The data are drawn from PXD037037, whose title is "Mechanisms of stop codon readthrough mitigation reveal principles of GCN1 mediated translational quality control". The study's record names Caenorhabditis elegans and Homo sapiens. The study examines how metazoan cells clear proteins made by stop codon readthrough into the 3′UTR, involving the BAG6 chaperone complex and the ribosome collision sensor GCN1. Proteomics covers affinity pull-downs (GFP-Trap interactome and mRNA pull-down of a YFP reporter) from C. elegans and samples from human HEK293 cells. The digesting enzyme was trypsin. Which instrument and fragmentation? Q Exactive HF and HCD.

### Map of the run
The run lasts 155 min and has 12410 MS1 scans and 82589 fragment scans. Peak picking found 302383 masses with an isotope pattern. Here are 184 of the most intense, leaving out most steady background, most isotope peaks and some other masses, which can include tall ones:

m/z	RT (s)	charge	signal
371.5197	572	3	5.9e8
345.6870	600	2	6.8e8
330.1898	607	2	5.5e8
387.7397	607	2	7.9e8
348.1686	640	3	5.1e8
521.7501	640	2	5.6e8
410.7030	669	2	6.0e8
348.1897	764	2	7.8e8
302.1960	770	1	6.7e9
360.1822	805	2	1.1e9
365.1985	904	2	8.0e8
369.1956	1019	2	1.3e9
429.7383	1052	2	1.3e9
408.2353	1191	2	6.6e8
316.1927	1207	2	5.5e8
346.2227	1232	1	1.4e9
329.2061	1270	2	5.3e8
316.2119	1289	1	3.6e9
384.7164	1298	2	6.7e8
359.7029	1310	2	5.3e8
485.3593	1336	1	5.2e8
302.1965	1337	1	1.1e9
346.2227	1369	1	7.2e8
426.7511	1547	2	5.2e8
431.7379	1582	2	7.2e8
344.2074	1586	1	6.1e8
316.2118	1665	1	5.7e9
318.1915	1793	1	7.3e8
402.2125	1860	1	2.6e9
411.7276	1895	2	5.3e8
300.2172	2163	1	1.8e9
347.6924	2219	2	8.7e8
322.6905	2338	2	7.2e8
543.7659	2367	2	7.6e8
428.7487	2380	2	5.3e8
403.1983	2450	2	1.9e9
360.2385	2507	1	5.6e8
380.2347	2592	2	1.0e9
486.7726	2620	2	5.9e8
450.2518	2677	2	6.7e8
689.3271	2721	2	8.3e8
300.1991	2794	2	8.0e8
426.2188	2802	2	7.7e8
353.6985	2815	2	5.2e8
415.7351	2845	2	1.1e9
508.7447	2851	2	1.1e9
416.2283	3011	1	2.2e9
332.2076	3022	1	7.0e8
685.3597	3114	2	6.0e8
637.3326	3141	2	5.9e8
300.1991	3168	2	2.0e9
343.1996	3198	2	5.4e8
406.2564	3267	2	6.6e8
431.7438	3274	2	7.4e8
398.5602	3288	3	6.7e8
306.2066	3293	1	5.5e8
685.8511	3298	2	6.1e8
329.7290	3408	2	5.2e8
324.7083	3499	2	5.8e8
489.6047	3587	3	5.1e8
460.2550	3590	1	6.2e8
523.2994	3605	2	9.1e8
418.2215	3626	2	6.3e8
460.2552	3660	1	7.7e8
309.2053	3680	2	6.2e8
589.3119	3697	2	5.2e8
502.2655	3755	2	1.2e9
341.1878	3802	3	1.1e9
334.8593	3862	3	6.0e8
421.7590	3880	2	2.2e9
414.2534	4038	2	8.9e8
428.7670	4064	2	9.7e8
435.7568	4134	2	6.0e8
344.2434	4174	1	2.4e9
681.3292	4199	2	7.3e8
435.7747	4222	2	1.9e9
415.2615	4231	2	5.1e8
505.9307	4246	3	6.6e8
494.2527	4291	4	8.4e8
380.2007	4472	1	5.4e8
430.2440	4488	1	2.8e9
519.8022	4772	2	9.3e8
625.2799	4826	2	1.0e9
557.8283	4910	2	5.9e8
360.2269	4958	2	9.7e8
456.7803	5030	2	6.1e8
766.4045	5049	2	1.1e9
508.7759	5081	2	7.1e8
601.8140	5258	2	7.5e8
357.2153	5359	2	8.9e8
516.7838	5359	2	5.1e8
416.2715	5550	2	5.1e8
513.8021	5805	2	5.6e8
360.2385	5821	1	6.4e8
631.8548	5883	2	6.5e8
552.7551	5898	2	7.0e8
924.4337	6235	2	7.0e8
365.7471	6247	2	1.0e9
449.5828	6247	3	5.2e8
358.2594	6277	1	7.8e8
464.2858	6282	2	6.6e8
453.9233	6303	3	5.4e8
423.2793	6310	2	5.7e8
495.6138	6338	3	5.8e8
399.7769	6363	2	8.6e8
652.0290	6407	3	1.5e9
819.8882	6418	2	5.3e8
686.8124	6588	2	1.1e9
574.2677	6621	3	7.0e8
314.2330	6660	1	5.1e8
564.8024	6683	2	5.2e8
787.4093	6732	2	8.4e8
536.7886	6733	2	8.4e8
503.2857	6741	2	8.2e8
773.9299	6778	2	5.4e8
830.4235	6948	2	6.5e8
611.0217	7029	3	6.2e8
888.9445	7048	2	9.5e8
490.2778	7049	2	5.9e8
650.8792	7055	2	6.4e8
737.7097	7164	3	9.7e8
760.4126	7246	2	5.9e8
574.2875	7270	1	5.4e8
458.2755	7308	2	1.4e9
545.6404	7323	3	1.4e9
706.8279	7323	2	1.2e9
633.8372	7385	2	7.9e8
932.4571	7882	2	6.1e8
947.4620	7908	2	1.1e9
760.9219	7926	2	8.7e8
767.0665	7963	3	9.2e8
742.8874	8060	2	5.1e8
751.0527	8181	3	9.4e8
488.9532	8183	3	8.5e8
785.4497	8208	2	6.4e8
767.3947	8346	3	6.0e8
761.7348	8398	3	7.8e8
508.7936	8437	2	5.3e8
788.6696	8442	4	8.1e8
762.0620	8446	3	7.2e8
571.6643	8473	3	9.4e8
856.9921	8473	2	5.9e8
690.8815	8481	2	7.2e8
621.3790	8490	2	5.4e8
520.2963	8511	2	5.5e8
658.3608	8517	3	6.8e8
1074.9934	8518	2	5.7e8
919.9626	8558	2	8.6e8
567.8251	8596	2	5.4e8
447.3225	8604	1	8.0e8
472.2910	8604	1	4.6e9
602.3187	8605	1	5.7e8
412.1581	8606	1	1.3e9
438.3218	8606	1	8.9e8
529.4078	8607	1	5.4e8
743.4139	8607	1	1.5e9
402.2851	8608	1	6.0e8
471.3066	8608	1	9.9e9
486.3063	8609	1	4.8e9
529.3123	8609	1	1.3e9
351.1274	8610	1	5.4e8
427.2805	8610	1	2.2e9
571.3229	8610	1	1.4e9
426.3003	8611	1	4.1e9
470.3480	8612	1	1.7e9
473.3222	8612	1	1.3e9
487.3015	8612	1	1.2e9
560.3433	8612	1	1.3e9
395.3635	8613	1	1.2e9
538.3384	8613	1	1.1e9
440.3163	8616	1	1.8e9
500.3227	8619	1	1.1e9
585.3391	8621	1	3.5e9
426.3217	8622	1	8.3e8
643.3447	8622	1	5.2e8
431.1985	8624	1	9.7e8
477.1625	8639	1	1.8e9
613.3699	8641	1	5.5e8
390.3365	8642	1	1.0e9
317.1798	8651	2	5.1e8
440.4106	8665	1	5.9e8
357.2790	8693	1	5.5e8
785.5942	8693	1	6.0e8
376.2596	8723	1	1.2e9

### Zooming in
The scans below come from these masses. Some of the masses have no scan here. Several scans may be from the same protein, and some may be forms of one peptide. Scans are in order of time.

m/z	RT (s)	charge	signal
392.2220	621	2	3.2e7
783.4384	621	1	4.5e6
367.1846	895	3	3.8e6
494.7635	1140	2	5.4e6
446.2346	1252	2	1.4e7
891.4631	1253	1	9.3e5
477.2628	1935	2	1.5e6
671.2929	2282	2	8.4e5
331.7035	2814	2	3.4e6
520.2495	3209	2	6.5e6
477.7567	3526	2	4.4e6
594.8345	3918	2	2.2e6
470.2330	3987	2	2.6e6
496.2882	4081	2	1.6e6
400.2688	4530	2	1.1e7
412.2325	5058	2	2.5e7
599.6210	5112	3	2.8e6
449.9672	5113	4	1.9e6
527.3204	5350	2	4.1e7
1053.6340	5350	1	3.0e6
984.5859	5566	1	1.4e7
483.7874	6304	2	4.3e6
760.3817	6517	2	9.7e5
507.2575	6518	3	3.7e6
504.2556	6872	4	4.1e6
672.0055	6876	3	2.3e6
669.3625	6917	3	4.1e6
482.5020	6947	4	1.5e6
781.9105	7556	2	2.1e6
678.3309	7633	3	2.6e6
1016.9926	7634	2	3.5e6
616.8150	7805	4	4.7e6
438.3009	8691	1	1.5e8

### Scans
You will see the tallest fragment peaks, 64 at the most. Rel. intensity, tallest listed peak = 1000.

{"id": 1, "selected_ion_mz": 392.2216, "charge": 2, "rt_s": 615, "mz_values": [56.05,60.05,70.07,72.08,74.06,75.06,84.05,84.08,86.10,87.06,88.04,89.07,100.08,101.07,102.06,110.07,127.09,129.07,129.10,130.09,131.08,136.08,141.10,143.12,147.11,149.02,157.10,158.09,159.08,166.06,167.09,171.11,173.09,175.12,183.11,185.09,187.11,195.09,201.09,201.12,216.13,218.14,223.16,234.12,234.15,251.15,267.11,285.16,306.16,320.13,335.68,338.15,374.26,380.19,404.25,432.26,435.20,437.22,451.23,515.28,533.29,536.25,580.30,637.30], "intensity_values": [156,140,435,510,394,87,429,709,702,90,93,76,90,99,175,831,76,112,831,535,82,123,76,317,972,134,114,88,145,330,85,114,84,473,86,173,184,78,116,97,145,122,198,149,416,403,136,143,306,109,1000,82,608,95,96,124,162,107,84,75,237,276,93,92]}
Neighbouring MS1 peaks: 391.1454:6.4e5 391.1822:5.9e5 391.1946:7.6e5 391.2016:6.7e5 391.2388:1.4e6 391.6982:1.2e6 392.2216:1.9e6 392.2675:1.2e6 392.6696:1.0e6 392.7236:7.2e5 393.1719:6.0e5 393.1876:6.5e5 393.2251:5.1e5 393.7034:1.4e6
ID: LHEAVSK
Match confidence: 99%
Source protein: Superoxide dismutase [Mn] 1, mitochondrial (sod-2, P31161) (or a close relative)
Assignments: 147.11 -> y1, 234.15 -> y2, 404.25 -> y4, 533.29 -> y5, 335.68 -> y6++, 251.15 -> b2, 380.19 -> b3, 451.23 -> b4, 129.10 -> y1-H2O, 130.09 -> y1-NH3, 216.13 -> y2-H2O, 515.28 -> y5-H2O, 223.16 -> a2, 143.12 -> internal AV-CO, 171.11 -> internal AV, 173.09 -> internal EA-CO, 187.11 -> internal VS, 201.09 -> internal EA, 267.11 -> internal HE, 320.13 -> internal HEA-H2O, 338.15 -> internal HEA, 437.22 -> internal HEAV, 60.05 -> imm. S, 72.08 -> imm. V, 84.05 -> imm. E-H2O, 84.08 -> imm. K-NH3, 86.10 -> imm. L/I, 102.06 -> imm. E, 110.07 -> imm. H

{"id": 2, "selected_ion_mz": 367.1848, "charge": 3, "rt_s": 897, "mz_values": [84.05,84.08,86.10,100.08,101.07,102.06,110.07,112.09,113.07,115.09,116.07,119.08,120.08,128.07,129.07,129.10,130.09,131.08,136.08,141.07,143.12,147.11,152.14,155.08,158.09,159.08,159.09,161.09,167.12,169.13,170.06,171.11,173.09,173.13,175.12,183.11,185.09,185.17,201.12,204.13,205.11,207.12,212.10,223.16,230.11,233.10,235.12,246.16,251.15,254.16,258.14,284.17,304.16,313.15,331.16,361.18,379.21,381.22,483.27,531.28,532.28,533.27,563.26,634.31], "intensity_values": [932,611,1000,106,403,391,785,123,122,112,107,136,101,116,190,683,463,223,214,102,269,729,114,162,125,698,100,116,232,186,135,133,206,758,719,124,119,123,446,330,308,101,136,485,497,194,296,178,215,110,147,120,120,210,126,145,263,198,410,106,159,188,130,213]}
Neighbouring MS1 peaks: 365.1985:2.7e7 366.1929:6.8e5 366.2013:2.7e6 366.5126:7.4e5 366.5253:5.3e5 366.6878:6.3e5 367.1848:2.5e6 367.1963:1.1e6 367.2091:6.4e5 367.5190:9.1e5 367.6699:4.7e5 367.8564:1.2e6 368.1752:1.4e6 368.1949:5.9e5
ID: no peptide assigned

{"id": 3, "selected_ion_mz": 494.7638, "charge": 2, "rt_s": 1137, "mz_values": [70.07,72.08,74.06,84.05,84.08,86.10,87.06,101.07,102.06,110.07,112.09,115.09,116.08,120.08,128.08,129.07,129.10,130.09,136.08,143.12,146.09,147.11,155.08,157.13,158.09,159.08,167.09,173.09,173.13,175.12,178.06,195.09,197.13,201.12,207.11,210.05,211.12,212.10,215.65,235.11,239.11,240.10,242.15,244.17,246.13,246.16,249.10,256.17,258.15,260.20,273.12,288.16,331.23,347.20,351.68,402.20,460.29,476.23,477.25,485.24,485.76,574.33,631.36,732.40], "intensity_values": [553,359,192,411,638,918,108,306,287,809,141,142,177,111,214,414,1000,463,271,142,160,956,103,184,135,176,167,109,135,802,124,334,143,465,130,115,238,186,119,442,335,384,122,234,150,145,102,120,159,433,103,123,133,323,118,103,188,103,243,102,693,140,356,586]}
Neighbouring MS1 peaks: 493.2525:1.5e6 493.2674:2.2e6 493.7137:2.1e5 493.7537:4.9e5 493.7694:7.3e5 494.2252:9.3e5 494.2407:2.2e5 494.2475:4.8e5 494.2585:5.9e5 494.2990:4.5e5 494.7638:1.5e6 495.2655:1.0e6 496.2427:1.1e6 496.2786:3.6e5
ID: QQTGNLTAR
Match confidence: 99%
Source protein: ABC-type xenobiotic transporter (pgp-2, A0A0K3AQN5)
Assignments: 175.12 -> y1, 246.16 -> y2, 347.20 -> y3, 460.29 -> y4, 574.33 -> y5, 631.36 -> y6, 732.40 -> y7, 158.09 -> y1-NH3, 239.11 -> b2-H2O, 240.10 -> b2-NH3, 101.07 -> a1, 485.76 -> precursor-H2O++, 273.12 -> internal TGN, 74.06 -> imm. T, 84.05 -> imm. Q-NH3, 86.10 -> imm. L/I, 87.06 -> imm. N, 112.09 -> imm. R-NH3

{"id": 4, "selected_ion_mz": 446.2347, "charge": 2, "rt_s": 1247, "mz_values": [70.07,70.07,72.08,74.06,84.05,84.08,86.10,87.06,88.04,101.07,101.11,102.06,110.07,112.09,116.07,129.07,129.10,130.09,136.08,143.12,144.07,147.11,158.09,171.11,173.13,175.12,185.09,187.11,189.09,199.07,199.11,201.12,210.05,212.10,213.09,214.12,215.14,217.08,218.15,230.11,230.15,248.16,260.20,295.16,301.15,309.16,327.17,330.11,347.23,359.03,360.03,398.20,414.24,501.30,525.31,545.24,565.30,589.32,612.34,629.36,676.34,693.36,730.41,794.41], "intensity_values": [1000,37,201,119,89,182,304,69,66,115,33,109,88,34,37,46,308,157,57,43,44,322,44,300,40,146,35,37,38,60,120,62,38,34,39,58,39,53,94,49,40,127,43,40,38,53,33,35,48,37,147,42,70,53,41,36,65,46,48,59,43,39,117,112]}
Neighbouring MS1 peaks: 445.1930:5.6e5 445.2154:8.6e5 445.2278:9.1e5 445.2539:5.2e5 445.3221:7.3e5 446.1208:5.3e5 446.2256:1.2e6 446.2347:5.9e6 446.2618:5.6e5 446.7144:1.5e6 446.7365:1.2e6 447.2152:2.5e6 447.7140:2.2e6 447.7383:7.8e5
ID: PTQAM[+15.9949]VTK
Match confidence: 90%
Source protein: Myosin, essential light chain (mlc-3, P53014)
Assignments: 147.11 -> y1, 248.16 -> y2, 347.23 -> y3, 565.30 -> y5, 693.36 -> y6, 794.41 -> y7, 199.11 -> b2, 327.17 -> b3, 398.20 -> b4, 545.24 -> b5, 129.10 -> y1-H2O, 130.09 -> y1-NH3, 230.15 -> y2-H2O, 501.30 -> y5-CH4SO, 629.36 -> y6-CH4SO, 676.34 -> y6-NH3, 730.41 -> y7-CH4SO, 309.16 -> b3-H2O, 171.11 -> a2, 414.24 -> precursor-CH4SO++, 173.13 -> internal VT-CO, 201.12 -> internal VT, 212.10 -> internal TQ-H2O, 230.11 -> internal TQ, 301.15 -> internal TQA, 70.07 -> imm. P, 72.08 -> imm. V, 74.06 -> imm. T, 84.05 -> imm. Q-NH3, 84.08 -> imm. K-NH3, 101.07 -> imm. Q, 101.11 -> imm. K

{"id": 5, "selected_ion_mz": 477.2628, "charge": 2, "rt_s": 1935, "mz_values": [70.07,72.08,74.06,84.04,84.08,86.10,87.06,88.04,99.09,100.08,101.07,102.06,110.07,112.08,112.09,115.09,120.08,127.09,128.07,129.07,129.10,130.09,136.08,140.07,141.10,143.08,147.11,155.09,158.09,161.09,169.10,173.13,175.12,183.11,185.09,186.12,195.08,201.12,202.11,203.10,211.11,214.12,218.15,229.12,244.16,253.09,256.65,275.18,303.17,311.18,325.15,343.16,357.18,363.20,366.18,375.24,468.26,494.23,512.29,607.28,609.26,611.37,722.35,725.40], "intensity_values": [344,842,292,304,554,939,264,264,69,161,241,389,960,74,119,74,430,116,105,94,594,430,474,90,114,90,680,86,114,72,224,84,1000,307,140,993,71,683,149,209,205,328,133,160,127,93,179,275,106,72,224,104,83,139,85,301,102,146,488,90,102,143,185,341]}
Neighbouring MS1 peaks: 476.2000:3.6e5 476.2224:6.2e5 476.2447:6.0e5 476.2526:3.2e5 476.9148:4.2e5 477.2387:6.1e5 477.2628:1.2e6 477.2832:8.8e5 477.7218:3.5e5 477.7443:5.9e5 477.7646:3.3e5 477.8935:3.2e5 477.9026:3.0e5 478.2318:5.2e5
ID: EVNVHSLR
Match confidence: 98%
Source protein: ABC-type xenobiotic transporter (pgp-2, A0A0K3AQN5)
Assignments: 175.12 -> y1, 375.24 -> y3, 512.29 -> y4, 256.65 -> y4++, 611.37 -> y5, 725.40 -> y6, 363.20 -> y6++, 229.12 -> b2, 343.16 -> b3, 158.09 -> y1-NH3, 211.11 -> b2-H2O, 325.15 -> b3-H2O, 102.06 -> a1, 201.12 -> a2, 468.26 -> precursor-H2O++, 186.12 -> internal VN-CO, 214.12 -> internal VN, 72.08 -> imm. V, 84.04 -> imm. E-H2O, 86.10 -> imm. L/I, 87.06 -> imm. N, 110.07 -> imm. H, 112.09 -> imm. R-NH3

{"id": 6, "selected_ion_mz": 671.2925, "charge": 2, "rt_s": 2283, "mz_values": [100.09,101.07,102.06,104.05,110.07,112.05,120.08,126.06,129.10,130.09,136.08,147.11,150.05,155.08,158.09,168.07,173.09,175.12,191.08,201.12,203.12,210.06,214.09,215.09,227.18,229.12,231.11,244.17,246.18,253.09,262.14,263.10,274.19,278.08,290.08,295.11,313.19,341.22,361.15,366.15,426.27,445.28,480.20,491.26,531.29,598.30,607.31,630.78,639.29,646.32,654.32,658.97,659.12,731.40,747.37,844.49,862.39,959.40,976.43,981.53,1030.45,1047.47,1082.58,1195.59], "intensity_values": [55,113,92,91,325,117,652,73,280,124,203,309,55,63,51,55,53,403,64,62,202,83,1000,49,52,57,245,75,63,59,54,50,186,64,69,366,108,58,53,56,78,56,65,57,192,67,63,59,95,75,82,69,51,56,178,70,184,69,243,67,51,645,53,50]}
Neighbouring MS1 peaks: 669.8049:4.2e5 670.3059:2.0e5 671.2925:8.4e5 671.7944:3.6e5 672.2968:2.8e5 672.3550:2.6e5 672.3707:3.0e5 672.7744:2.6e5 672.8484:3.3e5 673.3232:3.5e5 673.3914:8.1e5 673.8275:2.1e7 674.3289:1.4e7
ID: FM[+15.9949]ANDTDQEVR
Match confidence: 99%
Source protein: Cullin-associated NEDD8-dissociated protein 1 (cand-1, G5ED41)
Assignments: 175.12 -> y1, 274.19 -> y2, 531.29 -> y4, 646.32 -> y5, 747.37 -> y6, 862.39 -> y7, 976.43 -> y8, 1047.47 -> y9, 295.11 -> b2, 366.15 -> b3, 480.20 -> b4, 158.09 -> y1-NH3, 959.40 -> y8-NH3, 1030.45 -> y9-NH3, 231.11 -> b2-CH4SO, 639.29 -> precursor-CH4SO++, 101.07 -> imm. Q, 102.06 -> imm. E, 104.05 -> imm. M, 120.08 -> imm. F

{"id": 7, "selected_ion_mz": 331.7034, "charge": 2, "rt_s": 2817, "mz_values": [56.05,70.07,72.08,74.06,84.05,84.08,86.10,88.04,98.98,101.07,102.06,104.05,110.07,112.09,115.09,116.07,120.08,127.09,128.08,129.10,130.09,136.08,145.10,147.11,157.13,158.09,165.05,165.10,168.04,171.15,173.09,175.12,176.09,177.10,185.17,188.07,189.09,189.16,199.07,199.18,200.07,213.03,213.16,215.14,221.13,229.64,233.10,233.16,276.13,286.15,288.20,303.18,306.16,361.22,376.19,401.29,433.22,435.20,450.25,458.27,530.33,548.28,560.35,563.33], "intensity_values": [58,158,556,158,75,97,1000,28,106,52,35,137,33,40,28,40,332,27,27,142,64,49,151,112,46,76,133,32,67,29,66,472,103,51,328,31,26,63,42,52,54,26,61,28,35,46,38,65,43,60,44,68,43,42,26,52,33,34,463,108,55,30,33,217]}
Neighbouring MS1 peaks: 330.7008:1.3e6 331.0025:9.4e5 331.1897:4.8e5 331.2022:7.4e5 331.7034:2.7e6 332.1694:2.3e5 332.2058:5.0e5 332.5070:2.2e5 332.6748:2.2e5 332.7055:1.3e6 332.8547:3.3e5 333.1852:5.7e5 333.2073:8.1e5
ID: unassigned

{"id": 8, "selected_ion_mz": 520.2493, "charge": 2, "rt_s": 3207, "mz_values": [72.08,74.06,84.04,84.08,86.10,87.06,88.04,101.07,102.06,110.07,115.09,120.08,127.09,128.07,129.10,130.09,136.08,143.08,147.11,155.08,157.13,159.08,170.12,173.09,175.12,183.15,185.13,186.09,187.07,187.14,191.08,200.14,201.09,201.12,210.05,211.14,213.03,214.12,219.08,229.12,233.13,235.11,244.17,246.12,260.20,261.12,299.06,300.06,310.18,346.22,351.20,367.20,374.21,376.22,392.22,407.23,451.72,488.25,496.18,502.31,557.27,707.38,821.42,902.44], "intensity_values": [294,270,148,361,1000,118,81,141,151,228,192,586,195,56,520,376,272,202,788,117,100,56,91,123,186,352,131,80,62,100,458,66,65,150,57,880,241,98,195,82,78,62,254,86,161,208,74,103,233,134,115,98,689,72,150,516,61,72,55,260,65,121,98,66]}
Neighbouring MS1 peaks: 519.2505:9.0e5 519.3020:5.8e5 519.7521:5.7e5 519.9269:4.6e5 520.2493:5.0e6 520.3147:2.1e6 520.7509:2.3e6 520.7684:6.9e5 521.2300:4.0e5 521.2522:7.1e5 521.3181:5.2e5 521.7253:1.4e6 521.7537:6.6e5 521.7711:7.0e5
ID: M[+15.9949]ANANDFIK
Match confidence: 99%
Source protein: ABC-type xenobiotic transporter (pgp-2, A0A0K3AQN5)
Assignments: 147.11 -> y1, 260.20 -> y2, 707.38 -> y6, 821.42 -> y7, 219.08 -> b2, 129.10 -> y1-H2O, 130.09 -> y1-NH3, 155.08 -> b2-CH4SO, 191.08 -> a2, 488.25 -> precursor-CH4SO++, 84.08 -> imm. K-NH3, 86.10 -> imm. L/I, 87.06 -> imm. N, 88.04 -> imm. D, 120.08 -> imm. F

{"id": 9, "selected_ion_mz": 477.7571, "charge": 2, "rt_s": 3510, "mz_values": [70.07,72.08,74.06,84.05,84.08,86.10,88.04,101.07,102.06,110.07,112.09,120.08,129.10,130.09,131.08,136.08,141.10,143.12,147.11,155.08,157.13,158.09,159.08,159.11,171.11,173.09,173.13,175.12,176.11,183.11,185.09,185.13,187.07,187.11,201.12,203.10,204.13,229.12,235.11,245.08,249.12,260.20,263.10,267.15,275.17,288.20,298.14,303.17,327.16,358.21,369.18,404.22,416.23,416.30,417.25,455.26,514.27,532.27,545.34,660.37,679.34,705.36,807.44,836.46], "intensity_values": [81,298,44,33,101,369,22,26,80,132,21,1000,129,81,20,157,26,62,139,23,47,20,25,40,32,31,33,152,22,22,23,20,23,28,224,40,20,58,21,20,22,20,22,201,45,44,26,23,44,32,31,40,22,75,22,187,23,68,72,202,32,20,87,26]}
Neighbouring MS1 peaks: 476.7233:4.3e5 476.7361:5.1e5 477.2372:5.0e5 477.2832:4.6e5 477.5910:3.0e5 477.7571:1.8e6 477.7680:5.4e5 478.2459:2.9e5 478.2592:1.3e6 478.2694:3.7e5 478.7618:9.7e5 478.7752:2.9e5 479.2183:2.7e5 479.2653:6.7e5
ID: FFDEIRK
Match confidence: 98%
Source protein: protein-disulfide reductase (CELE_R05H5.3, Q21763)
Assignments: 147.11 -> y1, 416.30 -> y3, 545.34 -> y4, 660.37 -> y5, 807.44 -> y6, 404.22 -> y6++, 129.10 -> y1-H2O, 130.09 -> y1-NH3, 267.15 -> a2, 235.11 -> internal FD-CO, 245.08 -> internal DE, 263.10 -> internal FD, 84.05 -> imm. E-H2O, 84.08 -> imm. K-NH3, 86.10 -> imm. L/I, 88.04 -> imm. D, 102.06 -> imm. E, 112.09 -> imm. R-NH3, 120.08 -> imm. F

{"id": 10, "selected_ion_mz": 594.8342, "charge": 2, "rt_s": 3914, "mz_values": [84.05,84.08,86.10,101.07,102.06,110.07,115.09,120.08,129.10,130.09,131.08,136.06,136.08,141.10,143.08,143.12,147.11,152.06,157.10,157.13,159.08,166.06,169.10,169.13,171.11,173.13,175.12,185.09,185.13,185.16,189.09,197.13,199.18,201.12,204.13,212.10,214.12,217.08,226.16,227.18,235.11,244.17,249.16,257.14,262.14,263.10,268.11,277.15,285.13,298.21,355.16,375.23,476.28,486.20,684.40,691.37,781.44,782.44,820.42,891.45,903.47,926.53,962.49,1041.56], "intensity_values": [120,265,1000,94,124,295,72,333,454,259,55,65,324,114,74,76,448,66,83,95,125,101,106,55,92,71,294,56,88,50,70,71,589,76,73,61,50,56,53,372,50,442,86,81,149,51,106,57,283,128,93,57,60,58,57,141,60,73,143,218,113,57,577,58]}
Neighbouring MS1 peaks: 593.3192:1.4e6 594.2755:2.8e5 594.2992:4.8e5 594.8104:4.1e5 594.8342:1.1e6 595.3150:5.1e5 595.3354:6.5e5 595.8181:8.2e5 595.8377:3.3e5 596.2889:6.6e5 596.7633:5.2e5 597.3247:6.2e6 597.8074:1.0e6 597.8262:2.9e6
ID: LLAAENTTSIR
Match confidence: 99%
Source protein: Maestro heat-like repeat-containing protein family member 1 homolog (hpo-27, K8ERU3)
Assignments: 175.12 -> y1, 375.23 -> y3, 476.28 -> y4, 691.37 -> y6, 820.42 -> y7, 891.45 -> y8, 962.49 -> y9, 227.18 -> b2, 298.21 -> b3, 199.18 -> a2, 84.05 -> imm. E-H2O, 86.10 -> imm. L/I, 102.06 -> imm. E

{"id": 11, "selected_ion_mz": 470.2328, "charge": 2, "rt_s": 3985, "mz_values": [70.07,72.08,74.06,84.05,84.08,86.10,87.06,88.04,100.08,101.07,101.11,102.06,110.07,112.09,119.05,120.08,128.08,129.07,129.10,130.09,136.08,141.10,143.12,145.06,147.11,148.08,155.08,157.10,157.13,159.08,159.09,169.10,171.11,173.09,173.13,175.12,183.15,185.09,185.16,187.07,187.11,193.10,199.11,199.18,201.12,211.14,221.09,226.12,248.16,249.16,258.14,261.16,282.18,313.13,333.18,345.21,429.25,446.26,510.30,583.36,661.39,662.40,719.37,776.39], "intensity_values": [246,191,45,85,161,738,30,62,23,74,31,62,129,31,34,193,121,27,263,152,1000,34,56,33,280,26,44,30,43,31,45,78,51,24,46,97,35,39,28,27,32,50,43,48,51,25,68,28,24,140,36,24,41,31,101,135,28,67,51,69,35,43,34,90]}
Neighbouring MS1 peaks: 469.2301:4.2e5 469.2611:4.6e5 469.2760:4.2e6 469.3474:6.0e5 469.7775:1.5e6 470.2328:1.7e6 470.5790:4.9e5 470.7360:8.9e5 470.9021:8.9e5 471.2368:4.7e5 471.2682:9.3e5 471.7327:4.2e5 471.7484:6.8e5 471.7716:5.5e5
ID: YGSWLGEK
Match confidence: 98%
Source protein: Putative acid phosphatase 5 (pho-5, Q10944)
Assignments: 147.11 -> y1, 333.18 -> y3, 446.26 -> y4, 719.37 -> y6, 776.39 -> y7, 221.09 -> b2, 129.10 -> y1-H2O, 130.09 -> y1-NH3, 258.14 -> y2-H2O, 193.10 -> a2, 143.12 -> internal LG-CO, 145.06 -> internal GS, 159.08 -> internal GE-CO, 171.11 -> internal LG, 187.07 -> internal GE, 84.05 -> imm. E-H2O, 84.08 -> imm. K-NH3, 86.10 -> imm. L/I, 101.11 -> imm. K, 102.06 -> imm. E, 136.08 -> imm. Y, 159.09 -> imm. W

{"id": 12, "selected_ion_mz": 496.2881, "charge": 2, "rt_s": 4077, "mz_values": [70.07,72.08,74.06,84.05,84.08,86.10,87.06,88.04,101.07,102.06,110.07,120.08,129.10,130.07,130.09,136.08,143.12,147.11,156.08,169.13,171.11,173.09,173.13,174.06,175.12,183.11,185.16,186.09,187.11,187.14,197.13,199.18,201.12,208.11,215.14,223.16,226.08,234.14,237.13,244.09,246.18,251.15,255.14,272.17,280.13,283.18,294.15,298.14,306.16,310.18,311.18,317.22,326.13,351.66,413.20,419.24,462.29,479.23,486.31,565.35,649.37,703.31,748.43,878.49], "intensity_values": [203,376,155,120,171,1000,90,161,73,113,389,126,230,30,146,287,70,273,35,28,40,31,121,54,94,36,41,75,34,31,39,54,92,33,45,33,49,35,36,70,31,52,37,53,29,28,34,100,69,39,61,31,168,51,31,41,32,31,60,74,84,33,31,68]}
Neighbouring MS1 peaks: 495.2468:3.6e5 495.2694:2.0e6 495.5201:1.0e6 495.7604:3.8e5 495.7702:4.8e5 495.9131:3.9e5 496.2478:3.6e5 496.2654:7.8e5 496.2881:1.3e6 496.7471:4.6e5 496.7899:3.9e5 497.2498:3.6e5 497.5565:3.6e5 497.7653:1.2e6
ID: ISDLTTITK
Match confidence: 98%
Source protein: Dynein axonemal light chain 1 (ccep-97, O16366)
Assignments: 147.11 -> y1, 462.29 -> y4, 878.49 -> y8, 201.12 -> b2, 129.10 -> y1-H2O, 130.09 -> y1-NH3, 183.11 -> b2-H2O, 298.14 -> b3-H2O, 173.13 -> a2, 74.06 -> imm. T, 84.08 -> imm. K-NH3, 86.10 -> imm. L/I, 88.04 -> imm. D

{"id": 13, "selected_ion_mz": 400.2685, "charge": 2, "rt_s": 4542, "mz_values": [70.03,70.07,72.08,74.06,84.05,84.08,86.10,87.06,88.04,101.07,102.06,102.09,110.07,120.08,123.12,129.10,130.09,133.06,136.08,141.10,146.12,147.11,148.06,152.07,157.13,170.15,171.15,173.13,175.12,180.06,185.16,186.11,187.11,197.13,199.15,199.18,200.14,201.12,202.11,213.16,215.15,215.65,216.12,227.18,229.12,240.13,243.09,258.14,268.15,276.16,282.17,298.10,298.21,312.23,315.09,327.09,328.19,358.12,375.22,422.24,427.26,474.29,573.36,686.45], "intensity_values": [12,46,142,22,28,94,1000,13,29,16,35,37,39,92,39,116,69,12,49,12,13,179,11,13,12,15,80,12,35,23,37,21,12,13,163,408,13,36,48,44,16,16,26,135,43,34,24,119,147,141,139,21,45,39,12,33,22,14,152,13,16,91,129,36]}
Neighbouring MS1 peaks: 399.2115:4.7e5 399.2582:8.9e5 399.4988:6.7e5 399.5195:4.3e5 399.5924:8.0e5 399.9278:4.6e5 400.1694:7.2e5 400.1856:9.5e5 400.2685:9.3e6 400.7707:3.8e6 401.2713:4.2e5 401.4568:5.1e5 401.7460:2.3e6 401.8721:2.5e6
ID: LLVVVEK
Match confidence: 95%
Source protein: Cullin-associated NEDD8-dissociated protein 1 (cand-1, G5ED41)
Assignments: 147.11 -> y1, 276.16 -> y2, 375.22 -> y3, 474.29 -> y4, 573.36 -> y5, 686.45 -> y6, 227.18 -> b2, 129.10 -> y1-H2O, 130.09 -> y1-NH3, 258.14 -> y2-H2O, 199.18 -> a2, 171.15 -> internal VV-CO, 185.16 -> internal LV-CO, 199.15 -> internal VV, 201.12 -> internal VE-CO, 213.16 -> internal LV, 229.12 -> internal VE, 298.21 -> internal VVV, 312.23 -> internal LVV, 328.19 -> internal VVE, 427.26 -> internal VVVE, 72.08 -> imm. V, 84.05 -> imm. E-H2O, 84.08 -> imm. K-NH3, 86.10 -> imm. L/I, 102.06 -> imm. E

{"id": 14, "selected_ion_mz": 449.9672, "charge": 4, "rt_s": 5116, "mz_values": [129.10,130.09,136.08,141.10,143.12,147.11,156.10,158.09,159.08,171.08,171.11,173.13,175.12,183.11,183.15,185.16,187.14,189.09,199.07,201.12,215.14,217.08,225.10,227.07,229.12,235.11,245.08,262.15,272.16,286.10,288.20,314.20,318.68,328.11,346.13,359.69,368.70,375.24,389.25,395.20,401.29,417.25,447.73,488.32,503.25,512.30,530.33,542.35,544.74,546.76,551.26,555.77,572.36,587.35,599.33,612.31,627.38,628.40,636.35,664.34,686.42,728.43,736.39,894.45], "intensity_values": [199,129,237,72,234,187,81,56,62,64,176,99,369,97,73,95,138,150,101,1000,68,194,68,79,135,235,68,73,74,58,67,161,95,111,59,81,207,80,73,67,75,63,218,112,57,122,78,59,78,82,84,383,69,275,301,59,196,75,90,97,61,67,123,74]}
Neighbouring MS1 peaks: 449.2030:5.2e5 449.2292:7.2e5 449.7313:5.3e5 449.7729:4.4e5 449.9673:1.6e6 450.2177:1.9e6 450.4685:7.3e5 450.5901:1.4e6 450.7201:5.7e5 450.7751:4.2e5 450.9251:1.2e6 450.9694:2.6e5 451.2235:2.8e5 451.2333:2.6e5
ID: DIEDTISESAHSHLSR
Match confidence: 99%
Source protein: ABC-type xenobiotic transporter (pgp-2, A0A0K3AQN5)
Assignments: 175.12 -> y1, 262.15 -> y2, 375.24 -> y3, 512.30 -> y4, 599.33 -> y5, 736.39 -> y6, 368.70 -> y6++, 894.45 -> y8, 447.73 -> y8++, 555.77 -> y10++, 612.31 -> y11++, 229.12 -> b2, 158.09 -> y1-NH3, 359.69 -> y6-H2O++, 503.25 -> y9-H2O++, 546.76 -> y10-H2O++, 201.12 -> a2, 328.11 -> internal EDT-H2O, 346.13 -> internal EDT

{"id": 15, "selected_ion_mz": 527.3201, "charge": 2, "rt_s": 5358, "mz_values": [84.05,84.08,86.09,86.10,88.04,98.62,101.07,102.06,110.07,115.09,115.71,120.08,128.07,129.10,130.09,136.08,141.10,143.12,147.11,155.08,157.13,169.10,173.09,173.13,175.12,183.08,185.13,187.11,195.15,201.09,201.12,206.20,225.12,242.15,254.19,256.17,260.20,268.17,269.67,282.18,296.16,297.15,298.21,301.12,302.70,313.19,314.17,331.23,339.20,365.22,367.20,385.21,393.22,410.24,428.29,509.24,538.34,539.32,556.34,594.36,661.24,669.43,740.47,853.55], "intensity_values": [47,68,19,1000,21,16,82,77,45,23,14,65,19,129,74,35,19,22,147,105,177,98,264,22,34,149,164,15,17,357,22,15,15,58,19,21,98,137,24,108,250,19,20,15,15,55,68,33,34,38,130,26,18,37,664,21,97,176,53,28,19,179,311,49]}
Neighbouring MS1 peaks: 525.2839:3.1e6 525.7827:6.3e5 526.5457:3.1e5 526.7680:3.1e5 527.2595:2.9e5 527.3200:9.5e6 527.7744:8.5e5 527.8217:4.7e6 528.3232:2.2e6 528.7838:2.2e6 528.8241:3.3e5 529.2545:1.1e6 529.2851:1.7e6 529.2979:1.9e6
ID: EAIALQPALK
Match confidence: 99%
Source protein: Superoxide dismutase [Mn] 1, mitochondrial (sod-2, P31161) (or a close relative)
Assignments: 147.11 -> y1, 260.20 -> y2, 331.23 -> y3, 428.29 -> y4, 556.34 -> y5, 669.43 -> y6, 740.47 -> y7, 853.55 -> y8, 201.09 -> b2, 314.17 -> b3, 385.21 -> b4, 129.10 -> y1-H2O, 130.09 -> y1-NH3, 539.32 -> y5-NH3, 183.08 -> b2-H2O, 296.16 -> b3-H2O, 367.20 -> b4-H2O, 102.06 -> a1, 173.09 -> a2, 141.10 -> internal PA-CO, 157.13 -> internal AI-CO, 169.10 -> internal PA, 185.13 -> internal AI, 242.15 -> internal LQ, 256.17 -> internal AIA, 282.18 -> internal PAL, 297.15 -> internal QPA, 298.21 -> internal IAL, 313.19 -> internal ALQ, 339.20 -> internal LQP, 84.05 -> imm. E-H2O, 84.08 -> imm. K-NH3, 86.10 -> imm. L/I, 101.07 -> imm. Q

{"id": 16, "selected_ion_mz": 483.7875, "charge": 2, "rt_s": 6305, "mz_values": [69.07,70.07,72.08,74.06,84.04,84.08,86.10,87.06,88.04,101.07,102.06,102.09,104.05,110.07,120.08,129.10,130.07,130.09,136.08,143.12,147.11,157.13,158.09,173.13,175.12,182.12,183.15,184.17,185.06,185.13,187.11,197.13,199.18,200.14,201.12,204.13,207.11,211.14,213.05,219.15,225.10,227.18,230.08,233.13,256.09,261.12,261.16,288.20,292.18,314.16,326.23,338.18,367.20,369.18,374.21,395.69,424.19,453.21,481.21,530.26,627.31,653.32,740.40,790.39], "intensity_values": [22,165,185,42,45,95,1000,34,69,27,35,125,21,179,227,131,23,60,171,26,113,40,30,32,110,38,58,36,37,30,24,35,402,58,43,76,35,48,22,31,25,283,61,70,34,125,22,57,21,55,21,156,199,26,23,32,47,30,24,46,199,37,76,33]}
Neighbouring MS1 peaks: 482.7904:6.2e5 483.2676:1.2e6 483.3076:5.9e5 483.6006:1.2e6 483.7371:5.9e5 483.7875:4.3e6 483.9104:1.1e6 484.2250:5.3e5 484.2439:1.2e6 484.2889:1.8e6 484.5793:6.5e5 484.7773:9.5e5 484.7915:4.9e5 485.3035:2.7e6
ID: ILLPYYGK
Match confidence: 99%
Source protein: Maestro heat-like repeat-containing protein family member 1 homolog (hpo-27, K8ERU3)
Assignments: 147.11 -> y1, 204.13 -> y2, 367.20 -> y3, 530.26 -> y4, 627.31 -> y5, 314.16 -> y5++, 740.40 -> y6, 227.18 -> b2, 129.10 -> y1-H2O, 130.09 -> y1-NH3, 187.11 -> y2-NH3, 199.18 -> a2, 183.15 -> internal LP-CO, 211.14 -> internal LP, 233.13 -> internal PY-CO, 261.12 -> internal PY, 374.21 -> internal LPY, 424.19 -> internal PYY, 481.21 -> internal PYYG, 70.07 -> imm. P, 84.08 -> imm. K-NH3, 86.10 -> imm. L/I, 136.08 -> imm. Y

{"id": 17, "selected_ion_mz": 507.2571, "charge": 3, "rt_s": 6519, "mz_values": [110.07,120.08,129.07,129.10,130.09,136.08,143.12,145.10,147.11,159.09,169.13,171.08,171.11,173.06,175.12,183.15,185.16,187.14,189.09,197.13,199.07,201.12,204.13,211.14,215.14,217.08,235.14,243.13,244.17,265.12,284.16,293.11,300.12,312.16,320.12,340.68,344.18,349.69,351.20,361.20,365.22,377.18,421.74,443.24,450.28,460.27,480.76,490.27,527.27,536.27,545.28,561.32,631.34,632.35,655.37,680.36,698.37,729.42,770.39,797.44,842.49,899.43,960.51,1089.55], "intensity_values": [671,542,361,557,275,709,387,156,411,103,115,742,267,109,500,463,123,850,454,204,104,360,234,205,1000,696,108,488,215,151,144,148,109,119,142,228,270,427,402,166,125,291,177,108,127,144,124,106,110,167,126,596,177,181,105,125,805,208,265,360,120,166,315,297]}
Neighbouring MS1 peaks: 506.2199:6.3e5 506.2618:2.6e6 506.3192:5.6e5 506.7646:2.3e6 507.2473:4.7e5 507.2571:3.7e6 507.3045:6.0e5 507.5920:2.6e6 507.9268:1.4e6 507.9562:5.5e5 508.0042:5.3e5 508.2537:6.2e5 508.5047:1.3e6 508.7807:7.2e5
ID: TDTLEYVHTVWR
Match confidence: 99%
Source protein: Putative acid phosphatase 5 (pho-5, Q10944)
Assignments: 175.12 -> y1, 361.20 -> y2, 460.27 -> y3, 561.32 -> y4, 698.37 -> y5, 349.69 -> y5++, 797.44 -> y6, 960.51 -> y7, 480.76 -> y7++, 1089.55 -> y8, 545.28 -> y8++, 217.08 -> b2, 680.36 -> y5-H2O, 340.68 -> y5-H2O++, 536.27 -> y8-H2O++, 199.07 -> b2-H2O, 300.12 -> b3-H2O, 189.09 -> a2, 110.07 -> imm. H, 136.08 -> imm. Y, 159.09 -> imm. W

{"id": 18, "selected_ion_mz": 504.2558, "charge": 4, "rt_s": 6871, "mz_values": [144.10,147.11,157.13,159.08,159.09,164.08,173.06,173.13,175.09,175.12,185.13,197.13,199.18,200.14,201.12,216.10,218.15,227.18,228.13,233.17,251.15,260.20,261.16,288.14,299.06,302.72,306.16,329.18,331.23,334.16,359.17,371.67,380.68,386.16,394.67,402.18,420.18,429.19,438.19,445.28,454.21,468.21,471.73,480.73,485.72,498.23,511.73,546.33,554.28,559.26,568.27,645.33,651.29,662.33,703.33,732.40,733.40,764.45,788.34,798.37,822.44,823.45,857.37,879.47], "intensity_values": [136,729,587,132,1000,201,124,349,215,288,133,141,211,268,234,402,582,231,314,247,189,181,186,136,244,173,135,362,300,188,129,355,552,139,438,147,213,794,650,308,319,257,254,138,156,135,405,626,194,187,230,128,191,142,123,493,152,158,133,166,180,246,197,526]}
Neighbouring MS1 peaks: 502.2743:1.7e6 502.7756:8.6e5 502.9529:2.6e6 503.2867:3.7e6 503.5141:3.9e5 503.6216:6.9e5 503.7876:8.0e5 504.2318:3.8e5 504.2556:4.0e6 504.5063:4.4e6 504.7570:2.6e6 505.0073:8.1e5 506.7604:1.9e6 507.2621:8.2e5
ID: FN[+0.9840]GGGHINHSIFWTNLAK
Match confidence: 90%
Lower-ranked matches: FNGGGHIN[+0.9840]HSIFWTNLAK (5%)
Same sequence; the site is what is uncertain.
Source protein: Superoxide dismutase [Mn] 1, mitochondrial (sod-2, P31161) (or a close relative)
Assignments under the best match: 147.11 -> y1, 218.15 -> y2, 331.23 -> y3, 445.28 -> y4, 546.33 -> y5, 732.40 -> y6, 879.47 -> y7, 468.21 -> b9++, 511.73 -> b10++, 568.27 -> b11++, 200.14 -> y2-H2O, 201.12 -> y2-NH3, 559.26 -> b11-H2O++, 329.18 -> internal TNL, 402.18 -> internal WTN, 159.09 -> imm. W

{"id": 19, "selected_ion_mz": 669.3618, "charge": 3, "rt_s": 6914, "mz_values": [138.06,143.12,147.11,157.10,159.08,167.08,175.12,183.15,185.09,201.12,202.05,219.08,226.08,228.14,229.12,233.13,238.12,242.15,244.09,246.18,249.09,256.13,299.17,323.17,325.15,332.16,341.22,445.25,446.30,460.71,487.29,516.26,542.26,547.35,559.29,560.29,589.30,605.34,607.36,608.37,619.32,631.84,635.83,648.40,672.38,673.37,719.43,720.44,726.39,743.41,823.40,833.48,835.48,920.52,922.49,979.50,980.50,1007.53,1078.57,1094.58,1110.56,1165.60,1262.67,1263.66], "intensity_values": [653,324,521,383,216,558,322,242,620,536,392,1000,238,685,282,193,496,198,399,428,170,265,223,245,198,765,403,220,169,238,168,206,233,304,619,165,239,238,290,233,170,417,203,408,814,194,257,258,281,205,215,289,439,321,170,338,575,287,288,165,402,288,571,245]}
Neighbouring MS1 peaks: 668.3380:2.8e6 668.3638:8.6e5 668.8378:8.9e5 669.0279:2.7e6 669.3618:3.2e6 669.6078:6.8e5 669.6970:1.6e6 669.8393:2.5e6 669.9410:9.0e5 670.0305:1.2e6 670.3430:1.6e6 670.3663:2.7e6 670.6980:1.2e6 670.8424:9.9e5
ID: AM[+15.9949]ILNLAPSASSNATTTVVK picked at isotope +1
Match confidence: 99%
Source protein: Cullin-associated NEDD8-dissociated protein 1 (cand-1, G5ED41)
Assignments: 147.11 -> y1, 246.18 -> y2, 446.30 -> y4, 547.35 -> y5, 648.40 -> y6, 719.43 -> y7, 833.48 -> y8, 920.52 -> y9, 1007.53 -> y10, 1078.57 -> y11, 1165.60 -> y12, 1262.67 -> y13, 631.84 -> y13++, 219.08 -> b2, 332.16 -> b3, 445.25 -> b4, 559.29 -> b5, 672.38 -> b6, 743.41 -> b7, 542.26 -> b5-NH3, 608.37 -> b6-CH4SO, 726.39 -> b7-NH3, 238.12 -> internal APS-H2O, 256.13 -> internal APS, 299.17 -> internal NLA, 341.22 -> internal ILN

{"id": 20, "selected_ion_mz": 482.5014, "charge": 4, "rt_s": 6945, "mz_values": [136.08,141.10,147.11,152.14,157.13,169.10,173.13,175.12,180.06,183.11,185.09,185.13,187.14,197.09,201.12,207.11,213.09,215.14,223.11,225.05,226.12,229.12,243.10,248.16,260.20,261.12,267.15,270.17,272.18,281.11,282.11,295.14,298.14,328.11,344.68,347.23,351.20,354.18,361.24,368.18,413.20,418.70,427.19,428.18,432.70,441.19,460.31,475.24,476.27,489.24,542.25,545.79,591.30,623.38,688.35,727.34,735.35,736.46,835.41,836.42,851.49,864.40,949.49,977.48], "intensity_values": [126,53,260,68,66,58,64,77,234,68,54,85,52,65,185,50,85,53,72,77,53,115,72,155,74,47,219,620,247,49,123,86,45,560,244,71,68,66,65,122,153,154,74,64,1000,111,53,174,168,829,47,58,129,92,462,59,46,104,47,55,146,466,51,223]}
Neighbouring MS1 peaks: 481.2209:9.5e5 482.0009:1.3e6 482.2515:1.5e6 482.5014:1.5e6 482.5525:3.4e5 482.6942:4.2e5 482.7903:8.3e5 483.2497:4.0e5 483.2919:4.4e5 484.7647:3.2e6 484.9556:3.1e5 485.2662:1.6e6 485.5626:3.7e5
ID: HGDRTPAELLFPDDITK picked at isotope +2
Match confidence: 99%
Source protein: Putative acid phosphatase 5 (pho-5, Q10944)
Assignments: 147.11 -> y1, 248.16 -> y2, 361.24 -> y3, 476.27 -> y4, 591.30 -> y5, 688.35 -> y6, 344.68 -> y6++, 835.41 -> y7, 735.35 -> b7, 368.18 -> b7++, 864.40 -> b8, 432.70 -> b8++, 977.48 -> b9, 489.24 -> b9++, 545.79 -> b10++, 949.49 -> a9, 141.10 -> internal PA-CO, 169.10 -> internal PA, 185.09 -> internal PD-CO, 187.14 -> internal IT-CO, 201.12 -> internal DI-CO, 213.09 -> internal PD, 215.14 -> internal IT, 229.12 -> internal DI, 298.14 -> internal PAE, 328.11 -> internal PDD, 441.19 -> internal PDDI, 542.25 -> internal PDDIT, 836.42 -> y7 13C

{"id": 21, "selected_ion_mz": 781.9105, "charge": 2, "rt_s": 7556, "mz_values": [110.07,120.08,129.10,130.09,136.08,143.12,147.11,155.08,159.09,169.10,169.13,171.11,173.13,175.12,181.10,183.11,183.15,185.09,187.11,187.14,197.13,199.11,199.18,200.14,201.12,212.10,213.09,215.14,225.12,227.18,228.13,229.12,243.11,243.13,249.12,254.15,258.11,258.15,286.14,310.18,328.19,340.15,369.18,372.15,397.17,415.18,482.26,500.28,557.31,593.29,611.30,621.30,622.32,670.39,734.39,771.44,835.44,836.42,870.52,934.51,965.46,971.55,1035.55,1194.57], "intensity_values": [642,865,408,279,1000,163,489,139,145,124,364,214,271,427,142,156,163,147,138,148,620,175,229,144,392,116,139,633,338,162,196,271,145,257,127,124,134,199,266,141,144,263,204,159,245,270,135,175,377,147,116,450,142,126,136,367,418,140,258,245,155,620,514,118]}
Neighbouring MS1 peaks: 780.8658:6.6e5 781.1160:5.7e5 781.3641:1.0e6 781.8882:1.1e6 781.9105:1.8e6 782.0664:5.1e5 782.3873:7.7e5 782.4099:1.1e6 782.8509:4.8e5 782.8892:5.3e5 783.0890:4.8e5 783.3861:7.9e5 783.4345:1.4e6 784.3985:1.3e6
ID: ELDGITVTLPTM[+15.9949]TR
Match confidence: 99%
Source protein: 2Fe-2S ferredoxin-type domain-containing protein (fdx-2, Q9NA32)
Assignments: 175.12 -> y1, 621.30 -> y5, 734.39 -> y6, 835.44 -> y7, 934.51 -> y8, 1035.55 -> y9, 243.13 -> b2, 415.18 -> b4, 557.31 -> y5-CH4SO, 670.39 -> y6-CH4SO, 771.44 -> y7-CH4SO, 971.55 -> y9-CH4SO, 225.12 -> b2-H2O, 340.15 -> b3-H2O, 397.17 -> b4-H2O, 611.30 -> b6-H2O, 215.14 -> a2, 286.14 -> internal LDG

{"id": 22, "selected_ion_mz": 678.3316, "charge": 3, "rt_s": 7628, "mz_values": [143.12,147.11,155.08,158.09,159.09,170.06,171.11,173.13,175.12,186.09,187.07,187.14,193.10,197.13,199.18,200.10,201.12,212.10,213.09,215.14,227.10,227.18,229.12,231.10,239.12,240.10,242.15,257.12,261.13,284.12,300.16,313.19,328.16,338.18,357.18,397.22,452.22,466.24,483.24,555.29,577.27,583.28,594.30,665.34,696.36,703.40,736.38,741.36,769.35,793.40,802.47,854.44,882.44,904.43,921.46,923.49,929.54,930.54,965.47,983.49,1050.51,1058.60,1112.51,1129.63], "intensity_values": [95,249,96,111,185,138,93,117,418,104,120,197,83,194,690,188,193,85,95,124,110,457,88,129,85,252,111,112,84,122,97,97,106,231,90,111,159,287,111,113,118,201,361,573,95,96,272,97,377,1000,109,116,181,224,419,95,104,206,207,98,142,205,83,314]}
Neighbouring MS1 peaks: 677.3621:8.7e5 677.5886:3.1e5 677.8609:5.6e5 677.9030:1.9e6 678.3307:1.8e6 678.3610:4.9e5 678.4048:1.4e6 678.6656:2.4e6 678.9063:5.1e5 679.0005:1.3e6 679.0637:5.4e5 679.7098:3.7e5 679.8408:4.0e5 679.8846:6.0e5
ID: WPEGLGELTEQGAAQQYR
Match confidence: 99%
Source protein: Putative acid phosphatase 5 (pho-5, Q10944)
Assignments: 175.12 -> y1, 338.18 -> y2, 466.24 -> y3, 594.30 -> y4, 665.34 -> y5, 736.38 -> y6, 793.40 -> y7, 921.46 -> y8, 1050.51 -> y9, 769.35 -> b7, 882.44 -> b8, 983.49 -> b9, 158.09 -> y1-NH3, 577.27 -> y4-NH3, 904.43 -> y8-NH3, 965.47 -> b9-H2O, 741.36 -> a7, 854.44 -> a8, 143.12 -> internal GL-CO, 171.11 -> internal GL, 186.09 -> internal QG, 187.07 -> internal EG, 187.14 -> internal LT-CO, 197.13 -> internal LT-H2O, 200.10 -> internal AQ, 213.09 -> internal TE-H2O, 215.14 -> internal LT, 227.10 -> internal PE, 231.10 -> internal TE, 257.12 -> internal QQ, 300.16 -> internal EGL, 328.16 -> internal AQQ, 357.18 -> internal EGLG, 159.09 -> imm. W

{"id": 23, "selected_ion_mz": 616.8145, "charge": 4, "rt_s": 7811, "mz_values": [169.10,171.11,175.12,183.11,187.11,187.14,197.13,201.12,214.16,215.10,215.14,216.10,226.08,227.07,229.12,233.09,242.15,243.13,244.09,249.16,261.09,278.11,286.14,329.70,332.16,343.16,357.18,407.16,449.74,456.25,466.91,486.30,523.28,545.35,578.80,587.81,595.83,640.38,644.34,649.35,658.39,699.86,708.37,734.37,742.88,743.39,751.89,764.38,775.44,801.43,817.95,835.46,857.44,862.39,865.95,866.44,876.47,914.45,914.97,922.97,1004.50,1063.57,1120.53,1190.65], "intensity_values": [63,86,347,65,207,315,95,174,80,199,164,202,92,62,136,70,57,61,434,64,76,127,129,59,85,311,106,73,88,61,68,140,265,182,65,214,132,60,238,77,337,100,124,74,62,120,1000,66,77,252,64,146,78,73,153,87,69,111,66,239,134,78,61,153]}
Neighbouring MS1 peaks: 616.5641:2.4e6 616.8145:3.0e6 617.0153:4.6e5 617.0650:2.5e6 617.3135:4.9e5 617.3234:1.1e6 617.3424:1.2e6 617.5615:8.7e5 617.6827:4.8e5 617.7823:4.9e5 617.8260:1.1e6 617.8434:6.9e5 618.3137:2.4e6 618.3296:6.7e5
ID: VDQLYNEVSQLEFHTDTLRR picked at isotope +1
Match confidence: 99%
Source protein: Putative acid phosphatase 5 (pho-5, Q10944)
Assignments: 175.12 -> y1, 545.35 -> y4, 449.74 -> y7++, 523.28 -> y8++, 587.81 -> y9++, 644.34 -> y10++, 708.37 -> y11++, 751.89 -> y12++, 801.43 -> y13++, 865.95 -> y14++, 922.97 -> y15++, 1004.50 -> y16++, 215.10 -> b2, 343.16 -> b3, 456.25 -> b4, 862.39 -> b7, 578.80 -> y9-H2O++, 699.86 -> y11-NH3++, 742.88 -> y12-H2O++, 857.44 -> y14-NH3++, 914.45 -> y15-NH3++, 187.11 -> a2, 187.14 -> internal TL-CO, 197.13 -> internal TL-H2O, 201.12 -> internal EV-CO, 214.16 -> internal QL-CO, 215.14 -> internal TL, 216.10 -> internal SQ, 229.12 -> internal EV, 242.15 -> internal QL, 243.13 -> internal LE, 244.09 -> internal DQ, 278.11 -> internal YN, 357.18 -> internal DQL, 407.16 -> internal YNE, 743.39 -> y12-H2O++ 13C

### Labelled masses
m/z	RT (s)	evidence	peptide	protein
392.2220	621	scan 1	LHEAVSK	sod-2 (or a close relative)
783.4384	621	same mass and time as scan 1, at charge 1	LHEAVSK	sod-2 (or a close relative)
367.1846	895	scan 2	unlabelled	-
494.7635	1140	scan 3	QQTGNLTAR	pgp-2
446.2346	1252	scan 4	PTQAM[+15.9949]VTK	mlc-3
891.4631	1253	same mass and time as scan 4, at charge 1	PTQAM[+15.9949]VTK	mlc-3
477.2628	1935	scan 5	EVNVHSLR	pgp-2
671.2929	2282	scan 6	FM[+15.9949]ANDTDQEVR	cand-1
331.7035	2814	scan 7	unlabelled	-
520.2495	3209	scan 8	M[+15.9949]ANANDFIK	pgp-2
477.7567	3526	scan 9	FFDEIRK	protein-disulfide reductase (Q21763)
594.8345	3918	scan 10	LLAAENTTSIR	hpo-27
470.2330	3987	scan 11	YGSWLGEK	pho-5
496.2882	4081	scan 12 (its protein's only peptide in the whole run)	ISDLTTITK	ccep-97 (rests on one peptide)
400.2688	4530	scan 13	LLVVVEK	cand-1
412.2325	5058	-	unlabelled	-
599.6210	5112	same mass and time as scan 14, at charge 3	DIEDTISESAHSHLSR	pgp-2
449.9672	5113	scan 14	DIEDTISESAHSHLSR	pgp-2
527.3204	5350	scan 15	EAIALQPALK	sod-2 (or a close relative)
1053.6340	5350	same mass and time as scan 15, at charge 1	EAIALQPALK	sod-2 (or a close relative)
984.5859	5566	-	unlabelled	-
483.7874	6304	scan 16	ILLPYYGK	hpo-27
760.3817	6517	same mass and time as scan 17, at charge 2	TDTLEYVHTVWR	pho-5
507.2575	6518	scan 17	TDTLEYVHTVWR	pho-5
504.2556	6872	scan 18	FN[+0.9840]GGGHINHSIFWTNLAK (site uncertain)	sod-2 (or a close relative)
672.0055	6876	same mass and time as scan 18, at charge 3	FN[+0.9840]GGGHINHSIFWTNLAK (site uncertain)	sod-2 (or a close relative)
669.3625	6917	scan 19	AM[+15.9949]ILNLAPSASSNATTTVVK picked at isotope +1	cand-1
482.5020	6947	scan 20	HGDRTPAELLFPDDITK picked at isotope +2	pho-5
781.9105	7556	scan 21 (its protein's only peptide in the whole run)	ELDGITVTLPTM[+15.9949]TR	fdx-2 (rests on one peptide)
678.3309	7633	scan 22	WPEGLGELTEQGAAQQYR	pho-5
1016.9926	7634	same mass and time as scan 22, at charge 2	WPEGLGELTEQGAAQQYR	pho-5
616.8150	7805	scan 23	VDQLYNEVSQLEFHTDTLRR picked at isotope +1	pho-5
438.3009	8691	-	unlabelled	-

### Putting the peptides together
- Scans 1, 15 and 18: 3 peptides of Superoxide dismutase [Mn] 1, mitochondrial (sod-2, P31161). These scans cover residues 69-75 and 80-107 of its 221 residues. Each could also come from a close relative.
- Scans 3, 5, 8 and 14: 4 peptides of ABC-type xenobiotic transporter (pgp-2, A0A0K3AQN5). These scans cover residues 172-180, 467-474, 513-521 and 648-663 of its 1296 residues.
- Scans 6, 13 and 19: 3 peptides of Cullin-associated NEDD8-dissociated protein 1 (cand-1, G5ED41). These scans cover residues 112-131, 595-601 and 603-613 of its 1274 residues.
- Scans 10 and 16: 2 peptides of Maestro heat-like repeat-containing protein family member 1 homolog (hpo-27, K8ERU3). These scans cover residues 432-442 and 1034-1041 of its 1768 residues.
- Scans 11, 17, 20, 22 and 23: 5 peptides of Putative acid phosphatase 5 (pho-5, Q10944). These scans cover residues 28-74, 83-90 and 225-244 of its 422 residues.